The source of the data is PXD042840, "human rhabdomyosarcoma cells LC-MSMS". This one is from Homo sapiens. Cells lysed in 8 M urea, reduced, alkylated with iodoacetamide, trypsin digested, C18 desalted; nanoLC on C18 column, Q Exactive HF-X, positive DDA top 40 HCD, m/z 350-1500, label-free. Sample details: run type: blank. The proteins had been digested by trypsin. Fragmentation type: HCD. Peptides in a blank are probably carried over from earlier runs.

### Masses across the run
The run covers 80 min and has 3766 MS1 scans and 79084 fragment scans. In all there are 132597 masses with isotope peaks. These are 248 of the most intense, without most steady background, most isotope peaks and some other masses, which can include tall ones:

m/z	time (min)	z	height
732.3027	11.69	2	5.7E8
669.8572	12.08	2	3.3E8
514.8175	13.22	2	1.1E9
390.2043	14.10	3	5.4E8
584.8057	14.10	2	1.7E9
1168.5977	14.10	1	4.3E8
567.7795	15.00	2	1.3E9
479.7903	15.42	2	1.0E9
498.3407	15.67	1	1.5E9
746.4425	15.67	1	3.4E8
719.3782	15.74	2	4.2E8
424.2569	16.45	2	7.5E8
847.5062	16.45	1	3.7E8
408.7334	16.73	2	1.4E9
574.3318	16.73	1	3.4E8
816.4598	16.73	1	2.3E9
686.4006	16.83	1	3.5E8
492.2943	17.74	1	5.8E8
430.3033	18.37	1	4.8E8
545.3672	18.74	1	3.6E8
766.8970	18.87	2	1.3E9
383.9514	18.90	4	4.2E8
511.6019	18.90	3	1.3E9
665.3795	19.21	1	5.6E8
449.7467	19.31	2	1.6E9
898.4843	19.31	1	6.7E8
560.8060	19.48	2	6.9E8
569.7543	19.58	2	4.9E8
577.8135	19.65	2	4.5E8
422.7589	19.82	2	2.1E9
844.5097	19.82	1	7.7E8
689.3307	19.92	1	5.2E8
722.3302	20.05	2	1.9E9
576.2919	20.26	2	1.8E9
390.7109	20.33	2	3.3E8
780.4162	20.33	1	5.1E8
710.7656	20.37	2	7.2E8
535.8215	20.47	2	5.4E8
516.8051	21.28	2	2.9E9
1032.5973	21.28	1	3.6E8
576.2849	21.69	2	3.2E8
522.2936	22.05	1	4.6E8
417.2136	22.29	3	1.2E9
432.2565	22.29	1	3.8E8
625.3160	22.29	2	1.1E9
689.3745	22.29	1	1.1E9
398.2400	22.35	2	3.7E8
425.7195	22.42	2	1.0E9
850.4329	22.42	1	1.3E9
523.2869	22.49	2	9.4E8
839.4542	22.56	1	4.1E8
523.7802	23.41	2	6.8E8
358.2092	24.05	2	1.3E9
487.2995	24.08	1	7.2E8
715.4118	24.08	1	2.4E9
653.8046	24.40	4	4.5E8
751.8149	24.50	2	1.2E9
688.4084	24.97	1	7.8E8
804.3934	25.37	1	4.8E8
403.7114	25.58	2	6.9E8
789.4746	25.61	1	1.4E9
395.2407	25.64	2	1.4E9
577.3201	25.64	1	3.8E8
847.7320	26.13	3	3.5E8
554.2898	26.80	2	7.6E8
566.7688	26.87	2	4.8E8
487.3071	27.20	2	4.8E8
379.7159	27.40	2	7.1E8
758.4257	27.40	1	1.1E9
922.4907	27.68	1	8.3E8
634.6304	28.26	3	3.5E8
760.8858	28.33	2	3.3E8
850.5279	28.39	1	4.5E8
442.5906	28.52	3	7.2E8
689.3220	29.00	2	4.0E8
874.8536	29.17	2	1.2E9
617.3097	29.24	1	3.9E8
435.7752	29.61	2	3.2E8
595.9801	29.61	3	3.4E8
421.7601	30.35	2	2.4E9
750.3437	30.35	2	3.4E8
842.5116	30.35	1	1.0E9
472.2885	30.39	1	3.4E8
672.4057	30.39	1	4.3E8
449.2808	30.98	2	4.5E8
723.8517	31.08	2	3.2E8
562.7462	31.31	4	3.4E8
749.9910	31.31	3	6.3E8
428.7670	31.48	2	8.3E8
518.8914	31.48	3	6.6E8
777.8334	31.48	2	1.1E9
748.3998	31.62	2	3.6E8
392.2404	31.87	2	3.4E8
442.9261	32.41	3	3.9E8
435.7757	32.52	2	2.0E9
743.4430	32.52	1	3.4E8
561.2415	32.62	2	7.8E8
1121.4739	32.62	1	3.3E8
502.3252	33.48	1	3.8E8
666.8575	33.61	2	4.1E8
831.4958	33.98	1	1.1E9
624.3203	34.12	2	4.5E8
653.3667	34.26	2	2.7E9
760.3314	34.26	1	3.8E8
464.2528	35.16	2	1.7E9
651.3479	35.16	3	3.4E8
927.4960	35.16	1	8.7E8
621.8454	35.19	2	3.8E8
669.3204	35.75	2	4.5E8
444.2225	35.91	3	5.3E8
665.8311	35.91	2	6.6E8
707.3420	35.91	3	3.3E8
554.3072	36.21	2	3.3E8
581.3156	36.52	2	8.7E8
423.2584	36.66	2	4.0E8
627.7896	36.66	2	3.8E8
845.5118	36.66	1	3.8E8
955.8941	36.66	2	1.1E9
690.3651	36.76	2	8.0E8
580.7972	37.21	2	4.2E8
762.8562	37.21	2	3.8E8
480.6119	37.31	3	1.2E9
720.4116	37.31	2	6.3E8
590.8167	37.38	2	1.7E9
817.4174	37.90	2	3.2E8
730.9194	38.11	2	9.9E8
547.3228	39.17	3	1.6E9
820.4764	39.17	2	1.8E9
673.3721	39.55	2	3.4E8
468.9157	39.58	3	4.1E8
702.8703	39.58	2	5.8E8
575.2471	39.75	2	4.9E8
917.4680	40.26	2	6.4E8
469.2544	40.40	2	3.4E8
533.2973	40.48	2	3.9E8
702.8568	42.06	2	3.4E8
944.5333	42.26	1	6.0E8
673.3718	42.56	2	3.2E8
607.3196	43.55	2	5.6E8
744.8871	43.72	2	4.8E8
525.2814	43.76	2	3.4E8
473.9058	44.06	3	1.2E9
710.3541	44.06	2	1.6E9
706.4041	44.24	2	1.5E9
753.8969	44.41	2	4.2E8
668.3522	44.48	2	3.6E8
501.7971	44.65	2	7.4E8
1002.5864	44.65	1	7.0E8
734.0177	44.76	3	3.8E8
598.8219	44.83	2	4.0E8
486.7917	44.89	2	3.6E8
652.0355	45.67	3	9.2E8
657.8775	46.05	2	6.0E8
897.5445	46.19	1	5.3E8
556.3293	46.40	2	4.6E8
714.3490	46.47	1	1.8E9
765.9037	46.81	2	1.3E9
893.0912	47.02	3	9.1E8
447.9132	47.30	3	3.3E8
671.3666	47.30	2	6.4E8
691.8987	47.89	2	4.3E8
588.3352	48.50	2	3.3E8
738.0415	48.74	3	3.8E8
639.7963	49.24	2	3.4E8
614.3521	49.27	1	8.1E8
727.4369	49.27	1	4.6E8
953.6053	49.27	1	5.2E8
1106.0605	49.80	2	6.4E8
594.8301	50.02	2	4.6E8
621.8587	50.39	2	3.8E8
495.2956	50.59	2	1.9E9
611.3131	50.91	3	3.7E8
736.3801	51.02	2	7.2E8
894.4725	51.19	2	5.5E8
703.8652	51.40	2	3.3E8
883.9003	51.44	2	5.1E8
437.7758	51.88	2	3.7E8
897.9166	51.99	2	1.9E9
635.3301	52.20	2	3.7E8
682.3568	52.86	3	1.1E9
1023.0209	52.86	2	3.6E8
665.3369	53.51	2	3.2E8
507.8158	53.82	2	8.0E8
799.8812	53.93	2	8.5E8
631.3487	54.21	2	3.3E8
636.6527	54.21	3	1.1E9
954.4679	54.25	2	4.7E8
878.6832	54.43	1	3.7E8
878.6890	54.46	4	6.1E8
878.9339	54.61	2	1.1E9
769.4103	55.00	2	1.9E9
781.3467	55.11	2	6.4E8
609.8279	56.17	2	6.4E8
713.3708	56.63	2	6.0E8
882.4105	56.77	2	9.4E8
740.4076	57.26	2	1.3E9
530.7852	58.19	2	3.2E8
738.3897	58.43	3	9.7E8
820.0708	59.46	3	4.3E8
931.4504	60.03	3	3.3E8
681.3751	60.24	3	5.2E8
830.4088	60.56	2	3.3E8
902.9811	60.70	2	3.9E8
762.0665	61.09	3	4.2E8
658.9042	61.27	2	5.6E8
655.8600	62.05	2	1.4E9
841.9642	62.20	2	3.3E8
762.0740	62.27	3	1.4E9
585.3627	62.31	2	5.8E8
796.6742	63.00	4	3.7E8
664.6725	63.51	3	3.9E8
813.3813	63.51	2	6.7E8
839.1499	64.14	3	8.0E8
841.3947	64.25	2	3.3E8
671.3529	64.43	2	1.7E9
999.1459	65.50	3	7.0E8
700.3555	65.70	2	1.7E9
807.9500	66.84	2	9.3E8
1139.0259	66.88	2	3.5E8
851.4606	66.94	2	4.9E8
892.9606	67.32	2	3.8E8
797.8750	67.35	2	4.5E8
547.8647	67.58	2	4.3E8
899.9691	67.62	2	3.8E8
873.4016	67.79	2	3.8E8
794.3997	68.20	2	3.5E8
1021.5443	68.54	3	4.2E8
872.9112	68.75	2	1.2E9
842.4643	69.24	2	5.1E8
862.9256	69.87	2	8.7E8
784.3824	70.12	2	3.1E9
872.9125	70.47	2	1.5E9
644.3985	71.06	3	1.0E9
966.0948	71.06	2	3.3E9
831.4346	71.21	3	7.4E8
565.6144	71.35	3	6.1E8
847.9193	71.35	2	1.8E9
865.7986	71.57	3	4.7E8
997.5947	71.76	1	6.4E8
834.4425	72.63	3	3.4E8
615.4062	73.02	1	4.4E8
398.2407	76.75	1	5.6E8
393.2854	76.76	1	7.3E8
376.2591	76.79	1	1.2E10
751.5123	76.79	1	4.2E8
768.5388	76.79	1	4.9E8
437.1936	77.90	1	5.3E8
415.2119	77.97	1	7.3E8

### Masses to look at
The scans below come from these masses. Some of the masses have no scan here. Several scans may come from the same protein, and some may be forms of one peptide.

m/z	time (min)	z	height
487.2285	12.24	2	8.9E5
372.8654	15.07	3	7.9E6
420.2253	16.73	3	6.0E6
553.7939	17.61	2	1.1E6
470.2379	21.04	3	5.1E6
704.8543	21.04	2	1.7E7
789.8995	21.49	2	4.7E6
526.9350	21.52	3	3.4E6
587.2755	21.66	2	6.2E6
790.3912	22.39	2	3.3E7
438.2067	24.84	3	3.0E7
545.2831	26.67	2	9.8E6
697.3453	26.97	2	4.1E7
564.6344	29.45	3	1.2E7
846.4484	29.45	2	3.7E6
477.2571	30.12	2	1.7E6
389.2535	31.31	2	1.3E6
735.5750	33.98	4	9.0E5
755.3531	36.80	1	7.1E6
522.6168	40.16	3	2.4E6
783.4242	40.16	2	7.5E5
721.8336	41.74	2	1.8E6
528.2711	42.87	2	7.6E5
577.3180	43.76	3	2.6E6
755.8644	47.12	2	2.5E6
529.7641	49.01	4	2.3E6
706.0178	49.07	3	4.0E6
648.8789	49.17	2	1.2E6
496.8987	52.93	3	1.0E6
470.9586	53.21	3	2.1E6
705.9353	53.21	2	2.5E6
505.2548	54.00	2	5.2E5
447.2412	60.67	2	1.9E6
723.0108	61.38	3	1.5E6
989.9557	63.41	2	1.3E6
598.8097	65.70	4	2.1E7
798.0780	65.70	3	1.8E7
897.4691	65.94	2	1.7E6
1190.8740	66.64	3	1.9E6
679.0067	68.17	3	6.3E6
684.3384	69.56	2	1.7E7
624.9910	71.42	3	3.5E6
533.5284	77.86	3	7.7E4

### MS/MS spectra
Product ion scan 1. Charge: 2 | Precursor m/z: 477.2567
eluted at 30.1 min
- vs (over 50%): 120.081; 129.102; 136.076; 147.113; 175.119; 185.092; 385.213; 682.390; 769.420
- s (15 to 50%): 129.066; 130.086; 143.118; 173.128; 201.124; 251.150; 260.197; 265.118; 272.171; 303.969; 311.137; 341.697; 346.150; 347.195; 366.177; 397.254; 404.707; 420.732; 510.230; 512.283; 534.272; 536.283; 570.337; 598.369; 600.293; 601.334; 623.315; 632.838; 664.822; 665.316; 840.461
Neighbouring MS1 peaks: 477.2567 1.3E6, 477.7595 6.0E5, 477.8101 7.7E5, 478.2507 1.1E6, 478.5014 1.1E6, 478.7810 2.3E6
Match: (+42.01)-AASGLDHLK
How sure: confident, 99%
Fragment annotation: y1 +K = 147.113, y2 +L = 260.197, y3 +H = 397.254, y4 +D = 512.283, y6 +GL = 682.390, y6++ = 341.697, y7 +S = 769.420, y7++ = 385.213, y8 +A = 840.461, y8++ = 420.732, b2 +(+42.01)-AA = 185.092, y1-H2O = 129.102, y1-NH3 = 130.086, b4-H2O = 311.137, int(HL) = 251.150, int(LDH) = 366.177

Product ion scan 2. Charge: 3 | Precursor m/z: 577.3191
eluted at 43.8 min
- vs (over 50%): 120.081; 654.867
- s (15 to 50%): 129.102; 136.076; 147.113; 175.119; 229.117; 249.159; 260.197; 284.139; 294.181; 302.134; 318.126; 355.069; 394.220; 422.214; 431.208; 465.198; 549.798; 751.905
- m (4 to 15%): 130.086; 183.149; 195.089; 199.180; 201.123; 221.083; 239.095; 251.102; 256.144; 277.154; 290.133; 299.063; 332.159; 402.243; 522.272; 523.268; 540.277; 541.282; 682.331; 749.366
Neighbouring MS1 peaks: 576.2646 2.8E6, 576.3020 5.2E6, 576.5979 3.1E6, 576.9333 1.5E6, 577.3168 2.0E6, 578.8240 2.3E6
Match: GGLGHPLPELADELRR
How sure: probable, 90%
Fragment annotation: y1 +R = 175.119, y9++ = 549.798, y11++ +PL = 654.867, y13++ +GH = 751.905, b5 = 422.214, y9-NH3++ = 541.282, a5 = 394.220

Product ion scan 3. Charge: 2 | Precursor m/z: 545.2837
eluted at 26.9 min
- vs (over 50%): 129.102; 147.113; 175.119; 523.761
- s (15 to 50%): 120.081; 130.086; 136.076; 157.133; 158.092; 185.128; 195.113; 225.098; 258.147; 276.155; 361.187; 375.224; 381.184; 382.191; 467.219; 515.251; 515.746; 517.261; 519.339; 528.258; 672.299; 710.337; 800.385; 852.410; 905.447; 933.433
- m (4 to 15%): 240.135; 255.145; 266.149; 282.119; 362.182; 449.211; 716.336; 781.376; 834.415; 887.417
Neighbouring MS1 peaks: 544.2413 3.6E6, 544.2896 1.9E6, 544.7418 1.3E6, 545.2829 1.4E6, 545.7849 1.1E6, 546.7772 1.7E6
Match: none found

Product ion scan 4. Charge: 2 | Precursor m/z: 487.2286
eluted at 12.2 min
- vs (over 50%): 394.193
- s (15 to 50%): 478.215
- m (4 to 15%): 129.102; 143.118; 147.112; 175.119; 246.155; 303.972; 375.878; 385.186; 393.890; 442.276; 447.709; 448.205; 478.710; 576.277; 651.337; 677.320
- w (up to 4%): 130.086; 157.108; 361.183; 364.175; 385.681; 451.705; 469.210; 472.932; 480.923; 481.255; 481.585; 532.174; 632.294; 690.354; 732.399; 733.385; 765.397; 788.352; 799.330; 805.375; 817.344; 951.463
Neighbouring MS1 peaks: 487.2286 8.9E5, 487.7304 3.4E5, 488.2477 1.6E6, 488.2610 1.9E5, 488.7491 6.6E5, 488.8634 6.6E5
Match: ADHGEPIGR and a sodium ion in place of a proton (+21.982 Da), position not fixed by the fragments
How sure: possible, 60%
Fragment annotation: y1 +R = 175.119, y4 +PIG = 442.276, y7 +HGE = 765.397, y8++ +D(+21.98) = 451.705, b5 = 532.174, b8 +PIG = 799.330, y1-H2O = 157.108, prec-H2O++ = 478.215, prec-NH3++ = 478.710

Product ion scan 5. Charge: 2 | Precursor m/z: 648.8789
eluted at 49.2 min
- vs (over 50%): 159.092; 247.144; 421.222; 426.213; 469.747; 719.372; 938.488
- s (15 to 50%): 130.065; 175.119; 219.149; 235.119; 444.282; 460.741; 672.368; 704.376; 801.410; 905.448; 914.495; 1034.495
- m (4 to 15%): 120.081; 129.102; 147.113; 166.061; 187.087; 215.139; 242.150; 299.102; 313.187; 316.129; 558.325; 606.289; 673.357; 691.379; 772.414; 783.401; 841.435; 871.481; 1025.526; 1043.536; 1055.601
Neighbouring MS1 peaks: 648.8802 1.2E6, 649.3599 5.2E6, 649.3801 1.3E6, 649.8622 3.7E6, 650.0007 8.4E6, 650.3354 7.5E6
Match: LQALVVMAAQPR
How sure: probable, 90%
Fragment annotation: y1 +R = 175.119, y7 = 772.414, y8 +V = 871.481, y10 +AL = 1055.601, b2 +LQ = 242.150, b3 +A = 313.187

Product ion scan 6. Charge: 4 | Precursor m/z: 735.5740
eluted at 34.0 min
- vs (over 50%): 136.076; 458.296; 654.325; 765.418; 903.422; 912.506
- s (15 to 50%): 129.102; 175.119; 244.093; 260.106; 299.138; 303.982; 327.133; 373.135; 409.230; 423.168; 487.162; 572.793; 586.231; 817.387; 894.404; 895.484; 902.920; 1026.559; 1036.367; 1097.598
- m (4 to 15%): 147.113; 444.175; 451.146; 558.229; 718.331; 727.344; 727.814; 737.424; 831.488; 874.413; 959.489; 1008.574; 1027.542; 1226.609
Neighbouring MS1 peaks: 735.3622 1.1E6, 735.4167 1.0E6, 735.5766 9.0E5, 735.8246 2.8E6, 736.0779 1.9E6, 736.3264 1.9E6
Match: VC(+57.02)YYYDGDVGNYYYGQGHPMKPHR
How sure: confident, 99%
Fragment annotation: y1 +R = 175.119, y3 +PH = 409.230, y6 +PMK = 765.418, y10++ = 572.793, y11++ +Y = 654.325, y13++ +YY = 817.387, y14++ +N = 874.413, y15++ +G = 902.920, b2 +VC(+57.02) = 260.106, b3 +Y = 423.168, b4 +Y = 586.231, b8 = 1036.367, y12-NH3++ = 727.344, y15-NH3++ = 894.404, int(YY-CO) = 299.138, int(YY) = 327.133, int(YDGD) = 451.146, int(C(+57.02)YY) = 487.162, immonium Y = 136.076, y15++ iso1 = 903.422

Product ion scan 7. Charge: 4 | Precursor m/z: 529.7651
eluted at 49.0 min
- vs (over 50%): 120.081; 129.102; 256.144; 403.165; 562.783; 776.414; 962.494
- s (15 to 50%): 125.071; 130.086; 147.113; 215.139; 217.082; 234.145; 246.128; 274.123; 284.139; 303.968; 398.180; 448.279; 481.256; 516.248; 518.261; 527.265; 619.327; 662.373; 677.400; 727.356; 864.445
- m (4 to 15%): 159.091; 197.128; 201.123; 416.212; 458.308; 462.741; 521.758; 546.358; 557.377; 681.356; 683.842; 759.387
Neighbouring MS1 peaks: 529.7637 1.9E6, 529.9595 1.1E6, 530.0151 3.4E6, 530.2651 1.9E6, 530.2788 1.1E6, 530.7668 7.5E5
Match: C(+57.02)LELFSELAEDKENYKK
How sure: confident, 99%
Fragment annotation: y1 +K = 147.113, y5 = 681.356, y7++ +DK = 462.741, y8++ +E = 527.265, y9++ +A = 562.783, y10++ +L = 619.327, y11++ +E = 683.842, y12++ +S = 727.356, b2 +C(+57.02)L = 274.123, b3 +E = 403.165, b4 +L = 516.248, y1-H2O = 129.102, y1-NH3 = 130.086, y8-H2O++ = 518.261, a2 = 246.128, immonium F = 120.081

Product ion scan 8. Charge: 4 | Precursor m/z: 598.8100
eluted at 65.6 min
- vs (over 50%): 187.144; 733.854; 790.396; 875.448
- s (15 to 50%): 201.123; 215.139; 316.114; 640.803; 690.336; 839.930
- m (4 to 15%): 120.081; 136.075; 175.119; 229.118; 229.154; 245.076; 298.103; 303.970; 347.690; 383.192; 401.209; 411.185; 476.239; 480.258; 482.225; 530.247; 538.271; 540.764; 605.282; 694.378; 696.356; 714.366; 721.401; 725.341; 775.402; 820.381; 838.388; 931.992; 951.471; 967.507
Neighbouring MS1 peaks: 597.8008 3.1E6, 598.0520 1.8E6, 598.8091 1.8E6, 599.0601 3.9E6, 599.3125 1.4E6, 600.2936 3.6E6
Match: TIEDAIAVLSVAEEAADRHPER
How sure: confident, 99%
Fragment annotation: y1 +R = 175.119, y3 +PE = 401.209, y4 +H = 538.271, y5 +R = 694.378, y5++ = 347.690, y8 +AAD = 951.471, y8++ = 476.239, y9++ +E = 540.764, y10++ +E = 605.282, y11++ +A = 640.803, y12++ +V = 690.336, y13++ +S = 733.854, y14++ +L = 790.396, y15++ +V = 839.930, y16++ +A = 875.448, y17++ +I = 931.992, y18++ +A = 967.507, b2 +TI = 215.139, b5 +EDA = 530.247, b7 +IA = 714.366, y13-NH3++ = 725.341, b7-H2O = 696.356, a2 = 187.144, int(LS) = 201.123, int(ED) = 245.076, int(EDA-H2O) = 298.103, int(EDA) = 316.114

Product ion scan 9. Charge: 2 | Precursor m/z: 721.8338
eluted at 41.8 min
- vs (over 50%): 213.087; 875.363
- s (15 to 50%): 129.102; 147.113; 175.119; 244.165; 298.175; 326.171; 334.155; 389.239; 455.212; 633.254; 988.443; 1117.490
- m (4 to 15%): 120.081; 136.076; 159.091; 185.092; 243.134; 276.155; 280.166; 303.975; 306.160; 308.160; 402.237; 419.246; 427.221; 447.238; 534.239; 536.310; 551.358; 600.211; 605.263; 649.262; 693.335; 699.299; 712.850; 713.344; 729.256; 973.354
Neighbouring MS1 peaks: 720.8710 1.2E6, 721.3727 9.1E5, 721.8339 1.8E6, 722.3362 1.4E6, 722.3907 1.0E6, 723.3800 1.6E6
Match: (+26.02)-EGLELPEDEEEK
How sure: probable, 90%
Fragment annotation: y1 +K = 147.113, y2 +E = 276.155, y4 +EE = 534.239, y5 +D = 649.262, y7 +PE = 875.363, y8 +L = 988.443, y9 +E = 1117.490, b2 +(+26.02)-EG = 213.087, b3 +L = 326.171, b4 +E = 455.212, y1-H2O = 129.102, b3-H2O = 308.160, a2 = 185.092, a3 = 298.175, a4 = 427.221, int(LE) = 243.134, int(PEDEE) = 600.211, int(PEDEEE) = 729.256

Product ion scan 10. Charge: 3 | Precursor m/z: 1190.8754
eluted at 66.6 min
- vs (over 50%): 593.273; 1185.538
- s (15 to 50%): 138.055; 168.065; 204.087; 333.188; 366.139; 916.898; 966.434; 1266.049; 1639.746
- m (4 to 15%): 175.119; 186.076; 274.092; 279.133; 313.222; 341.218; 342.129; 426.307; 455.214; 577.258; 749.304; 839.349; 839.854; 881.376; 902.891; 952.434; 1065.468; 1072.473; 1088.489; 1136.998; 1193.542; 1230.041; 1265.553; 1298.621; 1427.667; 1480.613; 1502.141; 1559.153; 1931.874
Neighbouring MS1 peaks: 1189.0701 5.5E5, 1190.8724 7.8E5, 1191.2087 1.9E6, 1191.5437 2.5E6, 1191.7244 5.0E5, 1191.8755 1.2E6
Match: LGLGIDEDEVAAEEPNAAVPDEIPPLEGDEDASR with a potassium ion in place of a proton (+37.956 Da) (unlocalised)
How sure: possible, 40%
Fragment annotation: y1 +R = 175.119, y3 +AS = 333.188, y5 +ED = 577.258, y7 +GD = 749.304, y10 +PLE = 1088.489, y11 +P = 1185.538, y11++ = 593.273, y12 +I = 1298.621, y13 +E = 1427.667, y15 +PD = 1639.746, y23++ = 1230.041, y24++ +A = 1265.553, y29++ = 1559.153, b4 = 341.218, b19 = 1931.874, a4 = 313.222, int(PDE) = 342.129, int(PDEI) = 455.214, y24++ iso1 = 1266.049

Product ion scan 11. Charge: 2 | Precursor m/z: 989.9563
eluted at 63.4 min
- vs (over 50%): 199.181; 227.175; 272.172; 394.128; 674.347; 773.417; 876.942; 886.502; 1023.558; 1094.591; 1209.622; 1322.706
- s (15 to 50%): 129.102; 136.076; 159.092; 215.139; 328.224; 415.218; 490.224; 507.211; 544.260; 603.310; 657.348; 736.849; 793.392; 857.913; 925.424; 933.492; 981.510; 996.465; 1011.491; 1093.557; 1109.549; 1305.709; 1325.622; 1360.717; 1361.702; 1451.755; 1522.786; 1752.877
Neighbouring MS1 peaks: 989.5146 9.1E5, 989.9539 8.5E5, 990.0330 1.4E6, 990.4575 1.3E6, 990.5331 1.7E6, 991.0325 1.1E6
Match: C(+47.98)LELFSELAEDKENYK
How sure: possible, 40%
Fragment annotation: y7 = 925.424, y8 +A = 996.465, y9 +L = 1109.549, y11 +SE = 1325.622, y12++ +F = 736.849, y13++ +L = 793.392, y14++ +E = 857.913, b3 +C(+47.98)LE = 394.128, b4 +L = 507.211, y1-H2O = 129.102, y8-NH3++ = 490.224, immonium Y = 136.076

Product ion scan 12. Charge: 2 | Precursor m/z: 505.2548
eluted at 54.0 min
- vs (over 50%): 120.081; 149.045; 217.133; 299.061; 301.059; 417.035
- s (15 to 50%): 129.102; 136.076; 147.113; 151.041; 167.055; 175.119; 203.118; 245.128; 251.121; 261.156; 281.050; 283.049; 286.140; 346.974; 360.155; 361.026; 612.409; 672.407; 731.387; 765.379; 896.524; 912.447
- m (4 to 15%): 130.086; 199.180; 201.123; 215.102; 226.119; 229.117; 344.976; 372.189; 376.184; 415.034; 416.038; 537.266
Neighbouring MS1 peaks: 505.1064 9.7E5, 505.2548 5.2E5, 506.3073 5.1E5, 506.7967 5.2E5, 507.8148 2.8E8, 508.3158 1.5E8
Match: PFDLFENK
How sure: confident, 99%
Fragment annotation: y1 +K = 147.113, y2 +N = 261.156, y4 +FE = 537.266, y6 +DL = 765.379, y7 +F = 912.447, b2 +PF = 245.128, b3 +D = 360.155, y1-H2O = 129.102, y1-NH3 = 130.086, y3-H2O = 372.189, a2 = 217.133, int(FDL) = 376.184, immonium F = 120.081

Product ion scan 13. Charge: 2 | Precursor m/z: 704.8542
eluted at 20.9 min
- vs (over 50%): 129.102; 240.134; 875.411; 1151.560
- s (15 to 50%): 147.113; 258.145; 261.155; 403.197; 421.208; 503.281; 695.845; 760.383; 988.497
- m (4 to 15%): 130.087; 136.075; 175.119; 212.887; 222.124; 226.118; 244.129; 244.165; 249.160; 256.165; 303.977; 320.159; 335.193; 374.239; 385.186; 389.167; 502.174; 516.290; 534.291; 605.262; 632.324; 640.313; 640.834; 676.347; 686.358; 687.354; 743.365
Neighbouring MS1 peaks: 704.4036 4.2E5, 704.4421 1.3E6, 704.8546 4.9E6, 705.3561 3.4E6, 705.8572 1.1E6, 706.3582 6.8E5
Match: EKYIDQEELNK
How sure: confident, 99%
Fragment annotation: y1 +K = 147.113, y2 +N = 261.155, y3 +L = 374.239, y4 +E = 503.281, y5 +E = 632.324, y6 +Q = 760.383, y7 +D = 875.411, y8 +I = 988.497, y9 +Y = 1151.560, b2 +EK = 258.145, b3 +Y = 421.208, b4 +I = 534.291, y1-H2O = 129.102, y1-NH3 = 130.087, y2-NH3 = 244.129, b2-H2O = 240.134, b3-H2O = 403.197, prec-H2O++ = 695.845, int(DQEE) = 502.174, immonium Y = 136.075

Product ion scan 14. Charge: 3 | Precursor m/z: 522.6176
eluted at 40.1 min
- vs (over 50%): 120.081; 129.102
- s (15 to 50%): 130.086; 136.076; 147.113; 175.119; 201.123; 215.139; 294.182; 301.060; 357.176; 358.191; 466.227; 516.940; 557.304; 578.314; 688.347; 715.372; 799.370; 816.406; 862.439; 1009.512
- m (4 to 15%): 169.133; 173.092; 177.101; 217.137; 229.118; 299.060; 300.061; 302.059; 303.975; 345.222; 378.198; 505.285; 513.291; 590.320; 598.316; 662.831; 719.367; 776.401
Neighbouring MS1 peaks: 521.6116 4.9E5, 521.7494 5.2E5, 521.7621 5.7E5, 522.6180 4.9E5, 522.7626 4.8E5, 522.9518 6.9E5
Match: KLESVFFHSLSGSK
How sure: confident, 99%
Fragment annotation: y1 +K = 147.113, y4 +SGS = 378.198, y6 +SL = 578.314, y7 +H = 715.372, y7++ = 358.191, y8 +F = 862.439, y9 +F = 1009.512, y11++ +SV = 598.316, y12++ +E = 662.831, y13++ +L = 719.367, y1-H2O = 129.102, y1-NH3 = 130.086, prec-NH3+++ = 516.940, immonium F = 120.081

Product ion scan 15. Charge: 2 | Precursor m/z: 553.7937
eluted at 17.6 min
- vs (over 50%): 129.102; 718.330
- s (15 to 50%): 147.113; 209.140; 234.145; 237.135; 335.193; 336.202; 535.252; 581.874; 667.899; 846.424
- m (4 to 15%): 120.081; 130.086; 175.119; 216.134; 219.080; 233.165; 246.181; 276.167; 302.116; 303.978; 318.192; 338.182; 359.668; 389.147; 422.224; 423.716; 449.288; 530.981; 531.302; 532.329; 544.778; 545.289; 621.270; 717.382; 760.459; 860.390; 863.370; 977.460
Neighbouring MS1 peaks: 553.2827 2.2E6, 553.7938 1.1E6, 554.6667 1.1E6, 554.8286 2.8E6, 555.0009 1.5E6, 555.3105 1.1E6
Match: LFKPC(+57.02)ASQR
How sure: confident, 99%
Fragment annotation: y1 +R = 175.119, y6 = 718.330, y6++ = 359.668, y7 +K = 846.424, y7++ = 423.716, b6 = 717.382, a2 = 233.165, immonium F = 120.081

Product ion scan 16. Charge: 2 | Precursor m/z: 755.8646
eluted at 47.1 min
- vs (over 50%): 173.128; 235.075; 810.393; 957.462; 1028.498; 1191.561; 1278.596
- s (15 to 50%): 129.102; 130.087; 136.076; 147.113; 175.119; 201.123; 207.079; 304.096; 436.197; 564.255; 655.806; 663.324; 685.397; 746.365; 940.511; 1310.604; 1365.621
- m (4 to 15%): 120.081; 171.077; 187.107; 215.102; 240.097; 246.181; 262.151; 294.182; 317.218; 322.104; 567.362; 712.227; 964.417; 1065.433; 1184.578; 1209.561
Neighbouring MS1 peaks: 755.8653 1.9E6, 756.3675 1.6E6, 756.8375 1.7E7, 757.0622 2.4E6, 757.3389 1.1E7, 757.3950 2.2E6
Match: SLTN(-17.03)DWEDHLAVK
How sure: likely, 70%
Fragment annotation: y1 +K = 147.113, y2 +V = 246.181, y3 +A = 317.218, y5 +HL = 567.362, y10 = 1209.561, y11 +T = 1310.604, y11++ = 655.806, b2 +SL = 201.123, y1-H2O = 129.102, y1-NH3 = 130.087, a2 = 173.128

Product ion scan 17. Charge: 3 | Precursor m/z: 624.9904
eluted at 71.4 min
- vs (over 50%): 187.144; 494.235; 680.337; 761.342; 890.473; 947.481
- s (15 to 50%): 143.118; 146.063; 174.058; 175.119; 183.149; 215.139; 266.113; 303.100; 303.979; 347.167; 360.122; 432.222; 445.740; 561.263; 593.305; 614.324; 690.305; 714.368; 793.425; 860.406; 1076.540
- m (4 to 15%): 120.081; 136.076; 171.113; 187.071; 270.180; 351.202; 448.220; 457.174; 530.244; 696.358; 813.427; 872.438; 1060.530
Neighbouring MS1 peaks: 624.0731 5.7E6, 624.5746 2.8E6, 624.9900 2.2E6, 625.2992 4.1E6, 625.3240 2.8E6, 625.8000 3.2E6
Relative to scan 8, the neutral mass is about 519.26 Da lighter. Shared peaks include that scan's b2, b5, b7 and y1.
Match: TIEDAIAVLSVAEEAADR
How sure: confident, 99%
Fragment annotation: y1 +R = 175.119, y4 +AAD = 432.222, y5 +E = 561.263, y6 +E = 690.305, y7 +A = 761.342, y8 +V = 860.406, y10 +LS = 1060.530, b2 +TI = 215.139, b5 +EDA = 530.244, b7 +IA = 714.368, b8 +V = 813.427, b7-H2O = 696.358, a2 = 187.144

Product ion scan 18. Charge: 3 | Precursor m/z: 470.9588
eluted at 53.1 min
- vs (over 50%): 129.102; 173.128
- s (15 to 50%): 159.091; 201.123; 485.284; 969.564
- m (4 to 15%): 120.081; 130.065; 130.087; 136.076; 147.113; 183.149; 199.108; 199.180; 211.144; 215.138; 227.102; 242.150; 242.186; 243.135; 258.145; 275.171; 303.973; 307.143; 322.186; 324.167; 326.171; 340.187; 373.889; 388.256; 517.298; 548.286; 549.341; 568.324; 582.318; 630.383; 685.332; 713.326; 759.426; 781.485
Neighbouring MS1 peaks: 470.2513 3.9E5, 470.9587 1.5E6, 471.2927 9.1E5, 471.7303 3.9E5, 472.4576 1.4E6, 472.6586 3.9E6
Match: SLLKPLELELQK
How sure: confident, 99%
Fragment annotation: y1 +K = 147.113, y2 +Q = 275.171, y3 +L = 388.256, y4 +E = 517.298, y5 +L = 630.383, y6 +E = 759.426, y8 +PL = 969.564, y8++ = 485.284, b2 +SL = 201.123, b7 = 781.485, y1-H2O = 129.102, y1-NH3 = 130.087, y2-NH3 = 258.145, a2 = 173.128, int(PL-CO) = 183.149, int(PL) = 211.144, int(LE-CO) = 215.138, int(LQ) = 242.150, int(LK) = 242.186, int(LE) = 243.135, int(PLE) = 340.187, int(PLELE) = 582.318

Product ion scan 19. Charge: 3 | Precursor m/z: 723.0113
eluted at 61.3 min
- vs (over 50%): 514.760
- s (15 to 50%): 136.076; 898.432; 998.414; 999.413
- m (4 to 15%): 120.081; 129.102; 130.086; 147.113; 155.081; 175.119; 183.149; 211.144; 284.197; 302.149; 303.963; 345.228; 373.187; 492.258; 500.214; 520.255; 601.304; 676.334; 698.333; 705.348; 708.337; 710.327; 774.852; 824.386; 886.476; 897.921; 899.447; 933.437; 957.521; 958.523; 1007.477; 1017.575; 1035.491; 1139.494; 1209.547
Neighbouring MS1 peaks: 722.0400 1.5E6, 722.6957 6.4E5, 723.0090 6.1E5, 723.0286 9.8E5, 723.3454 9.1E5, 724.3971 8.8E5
Match: PGFAFVEFEDPRDAEDAVR
How sure: confident, 99%
Fragment annotation: y1 +R = 175.119, y3 +AV = 345.228, y9++ = 514.760, y12++ +FED = 710.327, y13++ +E = 774.852, y14++ +V = 824.386, y15++ +F = 897.921, y16++ +A = 933.437, y18++ +GF = 1035.491, b2 +PG = 155.081, b3 +F = 302.149, b4 +A = 373.187, b5 +F = 520.255, b10 = 1139.494, a5 = 492.258, immonium F = 120.081

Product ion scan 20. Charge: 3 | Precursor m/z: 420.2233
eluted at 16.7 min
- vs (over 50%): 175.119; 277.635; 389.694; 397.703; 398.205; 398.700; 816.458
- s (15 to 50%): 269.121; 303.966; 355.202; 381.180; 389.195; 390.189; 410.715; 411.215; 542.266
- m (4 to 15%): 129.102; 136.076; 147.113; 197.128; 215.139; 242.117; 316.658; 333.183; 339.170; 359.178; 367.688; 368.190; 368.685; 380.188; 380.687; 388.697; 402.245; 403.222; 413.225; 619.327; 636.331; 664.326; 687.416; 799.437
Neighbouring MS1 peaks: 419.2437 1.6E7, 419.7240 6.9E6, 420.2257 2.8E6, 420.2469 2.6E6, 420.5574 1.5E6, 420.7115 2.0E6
Match: no peptide assigned

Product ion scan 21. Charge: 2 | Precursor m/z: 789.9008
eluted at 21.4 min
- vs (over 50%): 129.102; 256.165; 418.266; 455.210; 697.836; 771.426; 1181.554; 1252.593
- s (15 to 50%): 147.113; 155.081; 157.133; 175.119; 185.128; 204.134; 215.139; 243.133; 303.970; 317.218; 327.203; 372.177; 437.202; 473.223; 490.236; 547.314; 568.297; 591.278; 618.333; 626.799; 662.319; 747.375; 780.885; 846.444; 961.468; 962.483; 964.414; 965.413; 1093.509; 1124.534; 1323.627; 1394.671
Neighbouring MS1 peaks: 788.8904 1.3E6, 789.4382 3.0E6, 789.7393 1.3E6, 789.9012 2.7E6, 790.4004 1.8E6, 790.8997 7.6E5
Match: ALAAAGYDVEKNNSR
How sure: confident, 99%
Fragment annotation: y1 +R = 175.119, y4 +NNS = 490.236, y6 +EK = 747.375, y7 +V = 846.444, y9 +YD = 1124.534, y10 +G = 1181.554, y10++ = 591.278, y11 +A = 1252.593, y11++ = 626.799, y12 +A = 1323.627, y12++ = 662.319, y13 +A = 1394.671, y13++ = 697.836, b2 +AL = 185.128, b3 +A = 256.165, b4 +A = 327.203, b10 = 961.468, a2 = 157.133, prec-H2O++ = 780.885

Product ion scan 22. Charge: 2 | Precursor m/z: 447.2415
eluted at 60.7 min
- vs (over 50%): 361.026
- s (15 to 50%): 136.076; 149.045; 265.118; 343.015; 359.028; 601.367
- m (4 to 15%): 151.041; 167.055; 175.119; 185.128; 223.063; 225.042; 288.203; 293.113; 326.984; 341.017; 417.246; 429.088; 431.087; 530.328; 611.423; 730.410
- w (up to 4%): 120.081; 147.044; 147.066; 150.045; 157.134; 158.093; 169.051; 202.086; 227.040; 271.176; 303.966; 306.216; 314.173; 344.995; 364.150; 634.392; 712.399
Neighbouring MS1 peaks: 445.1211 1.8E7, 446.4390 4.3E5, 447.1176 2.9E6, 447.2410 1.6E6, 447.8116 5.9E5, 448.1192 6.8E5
Match: YEAEIIR
How sure: possible, 55%
Not ruled out: EYAEIIR (unlikely, 15%)
These differ by one swap of neighbours.
Fragment annotation for the leading candidate: y1 +R = 175.119, y2 +I = 288.203, y4 +EI = 530.328, y5 +A = 601.367, y6 +E = 730.410, b2 +YE = 293.113, b3 +A = 364.150, y1-NH3 = 158.093, y2-NH3 = 271.176, y6-H2O = 712.399, a2 = 265.118, int(AEI) = 314.173, immonium Y = 136.076

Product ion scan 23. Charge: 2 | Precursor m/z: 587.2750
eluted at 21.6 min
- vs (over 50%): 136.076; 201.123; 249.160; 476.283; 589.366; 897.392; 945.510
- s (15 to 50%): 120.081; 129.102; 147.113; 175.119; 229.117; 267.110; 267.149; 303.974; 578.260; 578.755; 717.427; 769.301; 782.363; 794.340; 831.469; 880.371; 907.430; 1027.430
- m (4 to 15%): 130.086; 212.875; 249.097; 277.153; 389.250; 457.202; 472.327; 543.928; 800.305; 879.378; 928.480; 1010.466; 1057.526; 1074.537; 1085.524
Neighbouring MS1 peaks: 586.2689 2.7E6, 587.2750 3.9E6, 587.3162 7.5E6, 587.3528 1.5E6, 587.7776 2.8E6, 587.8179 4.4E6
Match: YIDQEELNK with a sodium ion in place of a proton (+21.982 Da) (unlocalised)
How sure: probable, 90%
Fragment annotation: y1 +K = 147.113, y6 = 782.363, y7 +D = 897.392, y8 +I = 1010.466, b2 +YI = 277.153, b6 = 800.305, b8 +LN = 1027.430, y1-H2O = 129.102, y1-NH3 = 130.086, y7-H2O = 879.378, y7-NH3 = 880.371, a2 = 249.160, prec-H2O++ = 578.260, prec-NH3++ = 578.755, immonium Y = 136.076

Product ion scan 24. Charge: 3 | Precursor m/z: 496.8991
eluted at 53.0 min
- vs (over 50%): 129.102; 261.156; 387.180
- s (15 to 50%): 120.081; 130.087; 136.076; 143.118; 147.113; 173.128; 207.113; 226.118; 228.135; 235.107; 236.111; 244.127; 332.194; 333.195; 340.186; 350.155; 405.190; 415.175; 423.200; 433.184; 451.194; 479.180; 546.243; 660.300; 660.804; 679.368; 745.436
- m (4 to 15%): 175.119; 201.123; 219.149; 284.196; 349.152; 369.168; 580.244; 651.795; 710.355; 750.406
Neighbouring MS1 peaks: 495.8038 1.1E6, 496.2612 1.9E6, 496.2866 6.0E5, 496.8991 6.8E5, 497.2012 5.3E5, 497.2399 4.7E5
Match: no confident match

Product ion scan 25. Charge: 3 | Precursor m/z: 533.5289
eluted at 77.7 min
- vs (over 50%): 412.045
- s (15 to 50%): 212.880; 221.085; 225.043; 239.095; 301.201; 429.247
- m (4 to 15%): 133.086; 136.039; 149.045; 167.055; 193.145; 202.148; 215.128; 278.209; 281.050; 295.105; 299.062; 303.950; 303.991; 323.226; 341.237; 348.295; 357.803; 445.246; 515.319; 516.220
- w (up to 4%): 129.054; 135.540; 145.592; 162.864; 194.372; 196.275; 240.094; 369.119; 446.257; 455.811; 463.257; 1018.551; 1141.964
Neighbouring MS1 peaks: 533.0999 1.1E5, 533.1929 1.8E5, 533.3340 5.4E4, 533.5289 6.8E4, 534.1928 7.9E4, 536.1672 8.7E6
Match: no reliable match

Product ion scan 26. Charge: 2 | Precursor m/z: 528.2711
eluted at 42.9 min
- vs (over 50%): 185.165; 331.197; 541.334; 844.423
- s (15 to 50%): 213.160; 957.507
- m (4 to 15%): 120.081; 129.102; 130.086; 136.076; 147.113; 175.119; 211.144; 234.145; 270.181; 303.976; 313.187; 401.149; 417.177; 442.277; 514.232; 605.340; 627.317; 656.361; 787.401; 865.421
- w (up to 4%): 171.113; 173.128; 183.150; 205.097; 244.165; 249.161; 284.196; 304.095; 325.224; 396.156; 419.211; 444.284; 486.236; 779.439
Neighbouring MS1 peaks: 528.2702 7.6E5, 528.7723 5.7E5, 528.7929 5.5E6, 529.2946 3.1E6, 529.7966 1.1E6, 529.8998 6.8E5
Match: AFS(-18.01)YYGPLR
How sure: possible, 40%
Fragment annotation: y1 +R = 175.119, y4 +GPL = 442.277, y5 +Y = 605.340, y7++ +S(-18.01)Y = 419.211, immonium F = 120.081, immonium Y = 136.076

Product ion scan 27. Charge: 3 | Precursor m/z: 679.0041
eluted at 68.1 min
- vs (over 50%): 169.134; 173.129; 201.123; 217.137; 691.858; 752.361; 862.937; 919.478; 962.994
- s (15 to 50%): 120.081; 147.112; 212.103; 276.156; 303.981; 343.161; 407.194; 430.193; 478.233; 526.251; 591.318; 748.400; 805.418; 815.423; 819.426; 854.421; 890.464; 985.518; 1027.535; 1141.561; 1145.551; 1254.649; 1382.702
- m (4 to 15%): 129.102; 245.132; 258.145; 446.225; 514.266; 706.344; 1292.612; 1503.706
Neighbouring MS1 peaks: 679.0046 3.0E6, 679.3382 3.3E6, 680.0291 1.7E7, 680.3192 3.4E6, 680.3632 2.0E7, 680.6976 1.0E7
Match: LMSSLPNFC(+57.02)GIFNHLER
How sure: probable, 90%
Fragment annotation: y6 = 815.423, y8 +GI = 985.518, y9 +C(+57.02) = 1145.551, y10 +F = 1292.612, y12 +PN = 1503.706, y12++ = 752.361, b2 +LM = 245.132, b5-H2O = 514.266, a2 = 217.137, immonium F = 120.081

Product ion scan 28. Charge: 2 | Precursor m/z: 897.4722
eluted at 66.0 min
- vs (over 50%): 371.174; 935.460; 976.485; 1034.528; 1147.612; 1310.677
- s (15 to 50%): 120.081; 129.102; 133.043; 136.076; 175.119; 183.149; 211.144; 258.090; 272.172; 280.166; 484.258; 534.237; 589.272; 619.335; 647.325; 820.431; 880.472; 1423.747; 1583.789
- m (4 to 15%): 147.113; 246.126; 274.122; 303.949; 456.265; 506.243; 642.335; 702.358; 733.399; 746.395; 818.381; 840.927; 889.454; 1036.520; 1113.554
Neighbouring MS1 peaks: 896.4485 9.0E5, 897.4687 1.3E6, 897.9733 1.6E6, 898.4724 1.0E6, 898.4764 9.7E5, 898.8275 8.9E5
Match: LPC(+57.02)IYLVDSGGAYLPR
How sure: confident, 99%
Fragment annotation: y1 +R = 175.119, y2 +P = 272.172, y7 = 733.399, y8 +S = 820.431, y9 +D = 935.460, y10 +V = 1034.528, y11 +L = 1147.612, y12 +Y = 1310.677, y13 +I = 1423.747, y14 +C(+57.02) = 1583.789, y15++ +P = 840.927, b2 +LP = 211.144, b3 +C(+57.02) = 371.174, b4 +I = 484.258, b5 +Y = 647.325, a2 = 183.149, a4 = 456.265, int(C(+57.02)I-CO) = 246.126, int(PC(+57.02)) = 258.090, int(C(+57.02)I) = 274.122, int(PC(+57.02)IY) = 534.237, int(PC(+57.02)IYLV) = 746.395, immonium C(cam) = 133.043, immonium Y = 136.076

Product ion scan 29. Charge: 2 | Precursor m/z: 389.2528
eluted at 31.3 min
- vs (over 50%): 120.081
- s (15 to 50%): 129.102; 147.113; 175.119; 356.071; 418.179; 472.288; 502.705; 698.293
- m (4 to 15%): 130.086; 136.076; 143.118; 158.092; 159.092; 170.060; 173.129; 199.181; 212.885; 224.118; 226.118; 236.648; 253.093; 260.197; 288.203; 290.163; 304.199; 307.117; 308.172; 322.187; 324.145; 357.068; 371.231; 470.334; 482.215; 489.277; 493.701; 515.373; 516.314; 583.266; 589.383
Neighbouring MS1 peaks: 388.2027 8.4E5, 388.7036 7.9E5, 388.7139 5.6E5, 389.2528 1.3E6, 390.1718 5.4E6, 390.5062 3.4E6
Match: AVHPLLK
How sure: confident, 98%
Fragment annotation: y1 +K = 147.113, y2 +L = 260.197, y4 +PL = 470.334, y5++ +H = 304.199, b3 +AVH = 308.172, y1-H2O = 129.102, y1-NH3 = 130.086, b3-H2O = 290.163, a2 = 143.118

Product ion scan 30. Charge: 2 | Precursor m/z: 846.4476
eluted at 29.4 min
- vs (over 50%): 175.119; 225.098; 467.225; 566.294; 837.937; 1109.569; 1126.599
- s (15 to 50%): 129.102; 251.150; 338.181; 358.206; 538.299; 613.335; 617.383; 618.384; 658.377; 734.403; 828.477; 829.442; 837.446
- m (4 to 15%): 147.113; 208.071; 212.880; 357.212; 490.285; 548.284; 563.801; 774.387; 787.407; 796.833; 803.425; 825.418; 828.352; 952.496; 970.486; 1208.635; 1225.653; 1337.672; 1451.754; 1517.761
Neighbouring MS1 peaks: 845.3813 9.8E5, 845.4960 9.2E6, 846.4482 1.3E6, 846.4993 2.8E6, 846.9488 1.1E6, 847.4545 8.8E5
Match: SHLEVPLEENVNRR
How sure: confident, 99%
Fragment annotation: y1 +R = 175.119, y5 = 658.377, y6 +E = 787.407, y9 +PLE = 1126.599, y9++ = 563.801, y10 +V = 1225.653, y10++ = 613.335, y12++ +LE = 734.403, b2 +SH = 225.098, b3 +L = 338.181, b4 +E = 467.225, b5 +V = 566.294, b13 = 1517.761, y9-NH3 = 1109.569, y10-NH3 = 1208.635, y11-NH3 = 1337.672, b5-H2O = 548.284, a5 = 538.299, prec-H2O++ = 837.446, prec-NH3++ = 837.937, int(HL) = 251.150

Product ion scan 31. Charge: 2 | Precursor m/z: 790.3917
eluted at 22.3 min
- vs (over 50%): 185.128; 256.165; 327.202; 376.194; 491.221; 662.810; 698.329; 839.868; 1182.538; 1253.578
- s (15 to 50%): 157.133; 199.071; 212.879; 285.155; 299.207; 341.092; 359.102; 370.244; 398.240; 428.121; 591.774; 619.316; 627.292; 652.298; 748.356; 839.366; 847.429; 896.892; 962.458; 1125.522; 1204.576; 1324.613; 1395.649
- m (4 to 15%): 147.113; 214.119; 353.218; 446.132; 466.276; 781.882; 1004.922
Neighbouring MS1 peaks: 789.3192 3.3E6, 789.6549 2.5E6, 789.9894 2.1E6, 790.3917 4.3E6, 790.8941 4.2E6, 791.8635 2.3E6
Against scan 21, this peptide measures about 0.98 Da heavier. Recurring here: scan 21's b2, b3 and b4. Shifted by that mass: that scan's y4 to 491.221, y6 to 748.356, y7 to 847.429, y9 to 1125.522, y10 to 1182.538.
Match: ALAAAGYDVEKN(+0.98)NSR
How sure: confident, 99%
Fragment annotation: y3 +NSR = 376.194, y4 +N(+0.98) = 491.221, y5 +K = 619.316, y6 +E = 748.356, y7 +V = 847.429, y8 +D = 962.458, y9 +Y = 1125.522, y10 +G = 1182.538, y10++ = 591.774, y11 +A = 1253.578, y11++ = 627.292, y12 +A = 1324.613, y12++ = 662.810, y13 +A = 1395.649, y13++ = 698.329, b2 +AL = 185.128, b3 +A = 256.165, b4 +A = 327.202, b5 +A = 398.240, b12 = 1204.576, a2 = 157.133, a4 = 299.207, a5 = 370.244, prec-NH3++ = 781.882, int(AAA) = 214.119

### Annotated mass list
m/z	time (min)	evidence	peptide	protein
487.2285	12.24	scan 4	ADHGEPIGR with a sodium ion in place of a proton (+21.982 Da) (unlocalised) (uncertain)	HSP90AB1 (or a close relative), if the peptide is right
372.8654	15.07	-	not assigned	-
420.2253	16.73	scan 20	not assigned	-
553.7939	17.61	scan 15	LFKPC(+57.02)ASQR	GXYLT1
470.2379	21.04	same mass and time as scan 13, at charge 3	EKYIDQEELNK	HSP90AB1 (or a close relative)
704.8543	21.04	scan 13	EKYIDQEELNK	HSP90AB1 (or a close relative)
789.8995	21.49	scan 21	ALAAAGYDVEKNNSR	H1-2 (or a close relative)
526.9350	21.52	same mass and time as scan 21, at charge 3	ALAAAGYDVEKNNSR	H1-2 (or a close relative)
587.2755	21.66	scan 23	YIDQEELNK with a sodium ion in place of a proton (+21.982 Da) (unlocalised)	HSP90AB1 (or a close relative)
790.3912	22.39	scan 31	ALAAAGYDVEKN(+0.98)NSR	H1-2 (or a close relative)
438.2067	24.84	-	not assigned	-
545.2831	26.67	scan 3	not assigned	-
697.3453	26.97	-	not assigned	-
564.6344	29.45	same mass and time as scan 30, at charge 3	SHLEVPLEENVNRR	CCDC124
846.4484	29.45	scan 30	SHLEVPLEENVNRR	CCDC124
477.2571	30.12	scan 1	(+42.01)-AASGLDHLK	CENPC
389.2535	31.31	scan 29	AVHPLLK	SRFBP1
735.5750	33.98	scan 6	VC(+57.02)YYYDGDVGNYYYGQGHPMKPHR	HDAC1
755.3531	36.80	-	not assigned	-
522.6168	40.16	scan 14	KLESVFFHSLSGSK	SRFBP1
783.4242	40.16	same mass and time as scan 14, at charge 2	KLESVFFHSLSGSK	SRFBP1
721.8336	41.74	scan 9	(+26.02)-EGLELPEDEEEK	HSP90AB1 (or a close relative)
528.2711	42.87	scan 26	AFS(-18.01)YYGPLR (only a guess)	SRSF7, if the peptide is right
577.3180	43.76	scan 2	GGLGHPLPELADELRR	SEMA4C
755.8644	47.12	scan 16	SLTN(-17.03)DWEDHLAVK (uncertain)	HSP90AB1 (or a close relative), if the peptide is right
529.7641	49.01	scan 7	C(+57.02)LELFSELAEDKENYKK	HSP90AB1
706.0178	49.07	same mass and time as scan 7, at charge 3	C(+57.02)LELFSELAEDKENYKK	HSP90AB1
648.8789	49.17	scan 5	LQALVVMAAQPR	SEMA4C
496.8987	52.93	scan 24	not assigned	-
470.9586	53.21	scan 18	SLLKPLELELQK	GXYLT1
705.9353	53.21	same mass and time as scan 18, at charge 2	SLLKPLELELQK	GXYLT1
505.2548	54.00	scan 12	PFDLFENK	HSP90AB1 (or a close relative)
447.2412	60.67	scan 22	YEAEIIR (uncertain)	-
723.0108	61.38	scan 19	PGFAFVEFEDPRDAEDAVR	SRSF7
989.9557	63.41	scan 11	C(+47.98)LELFSELAEDKENYK (only a guess)	HSP90AB1, if the peptide is right
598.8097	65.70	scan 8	TIEDAIAVLSVAEEAADRHPER	CCDC124
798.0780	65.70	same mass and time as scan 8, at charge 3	TIEDAIAVLSVAEEAADRHPER	CCDC124
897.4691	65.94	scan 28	LPC(+57.02)IYLVDSGGAYLPR	MCCC2
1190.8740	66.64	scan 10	LGLGIDEDEVAAEEPNAAVPDEIPPLEGDEDASR and a potassium ion in place of a proton (+37.956 Da), position not fixed by the fragments (only a guess)	HSP90AB1, if the peptide is right
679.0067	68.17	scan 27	LMSSLPNFC(+57.02)GIFNHLER	QKI
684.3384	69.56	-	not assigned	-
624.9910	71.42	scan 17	TIEDAIAVLSVAEEAADR	CCDC124
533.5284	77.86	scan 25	not assigned	-

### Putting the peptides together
- Scans 2 and 5: 2 peptides of Semaphorin-4C (SEMA4C, Q9C0C4). These scans cover residues 609-620 and 800-815 of its 833 residues.
- Scans 7, 9, 12, 13 and 23: 5 peptides of Heat shock protein HSP 90-beta (HSP90AB1, P08238). These scans cover residues 274-284, 340-347, 412-428 and 539-550 of its 724 residues. 4 of the peptides could also come from a close relative. Scans 4, 10, 11 and 16 may belong here too.
- Scans 8, 17 and 30: 3 peptides of Coiled-coil domain-containing protein 124 (CCDC124, Q96CT7). These scans cover residues 122-135 and 146-167 of its 223 residues.
- Scans 14 and 29: 2 peptides of Serum response factor-binding protein 1 (SRFBP1, Q8NEF9). These scans cover residues 104-110 and 339-352 of its 429 residues.
- Scans 15 and 18: 2 peptides of Glucoside xylosyltransferase 1 (GXYLT1, Q4G148). These scans cover residues 192-200 and 397-408 of its 440 residues.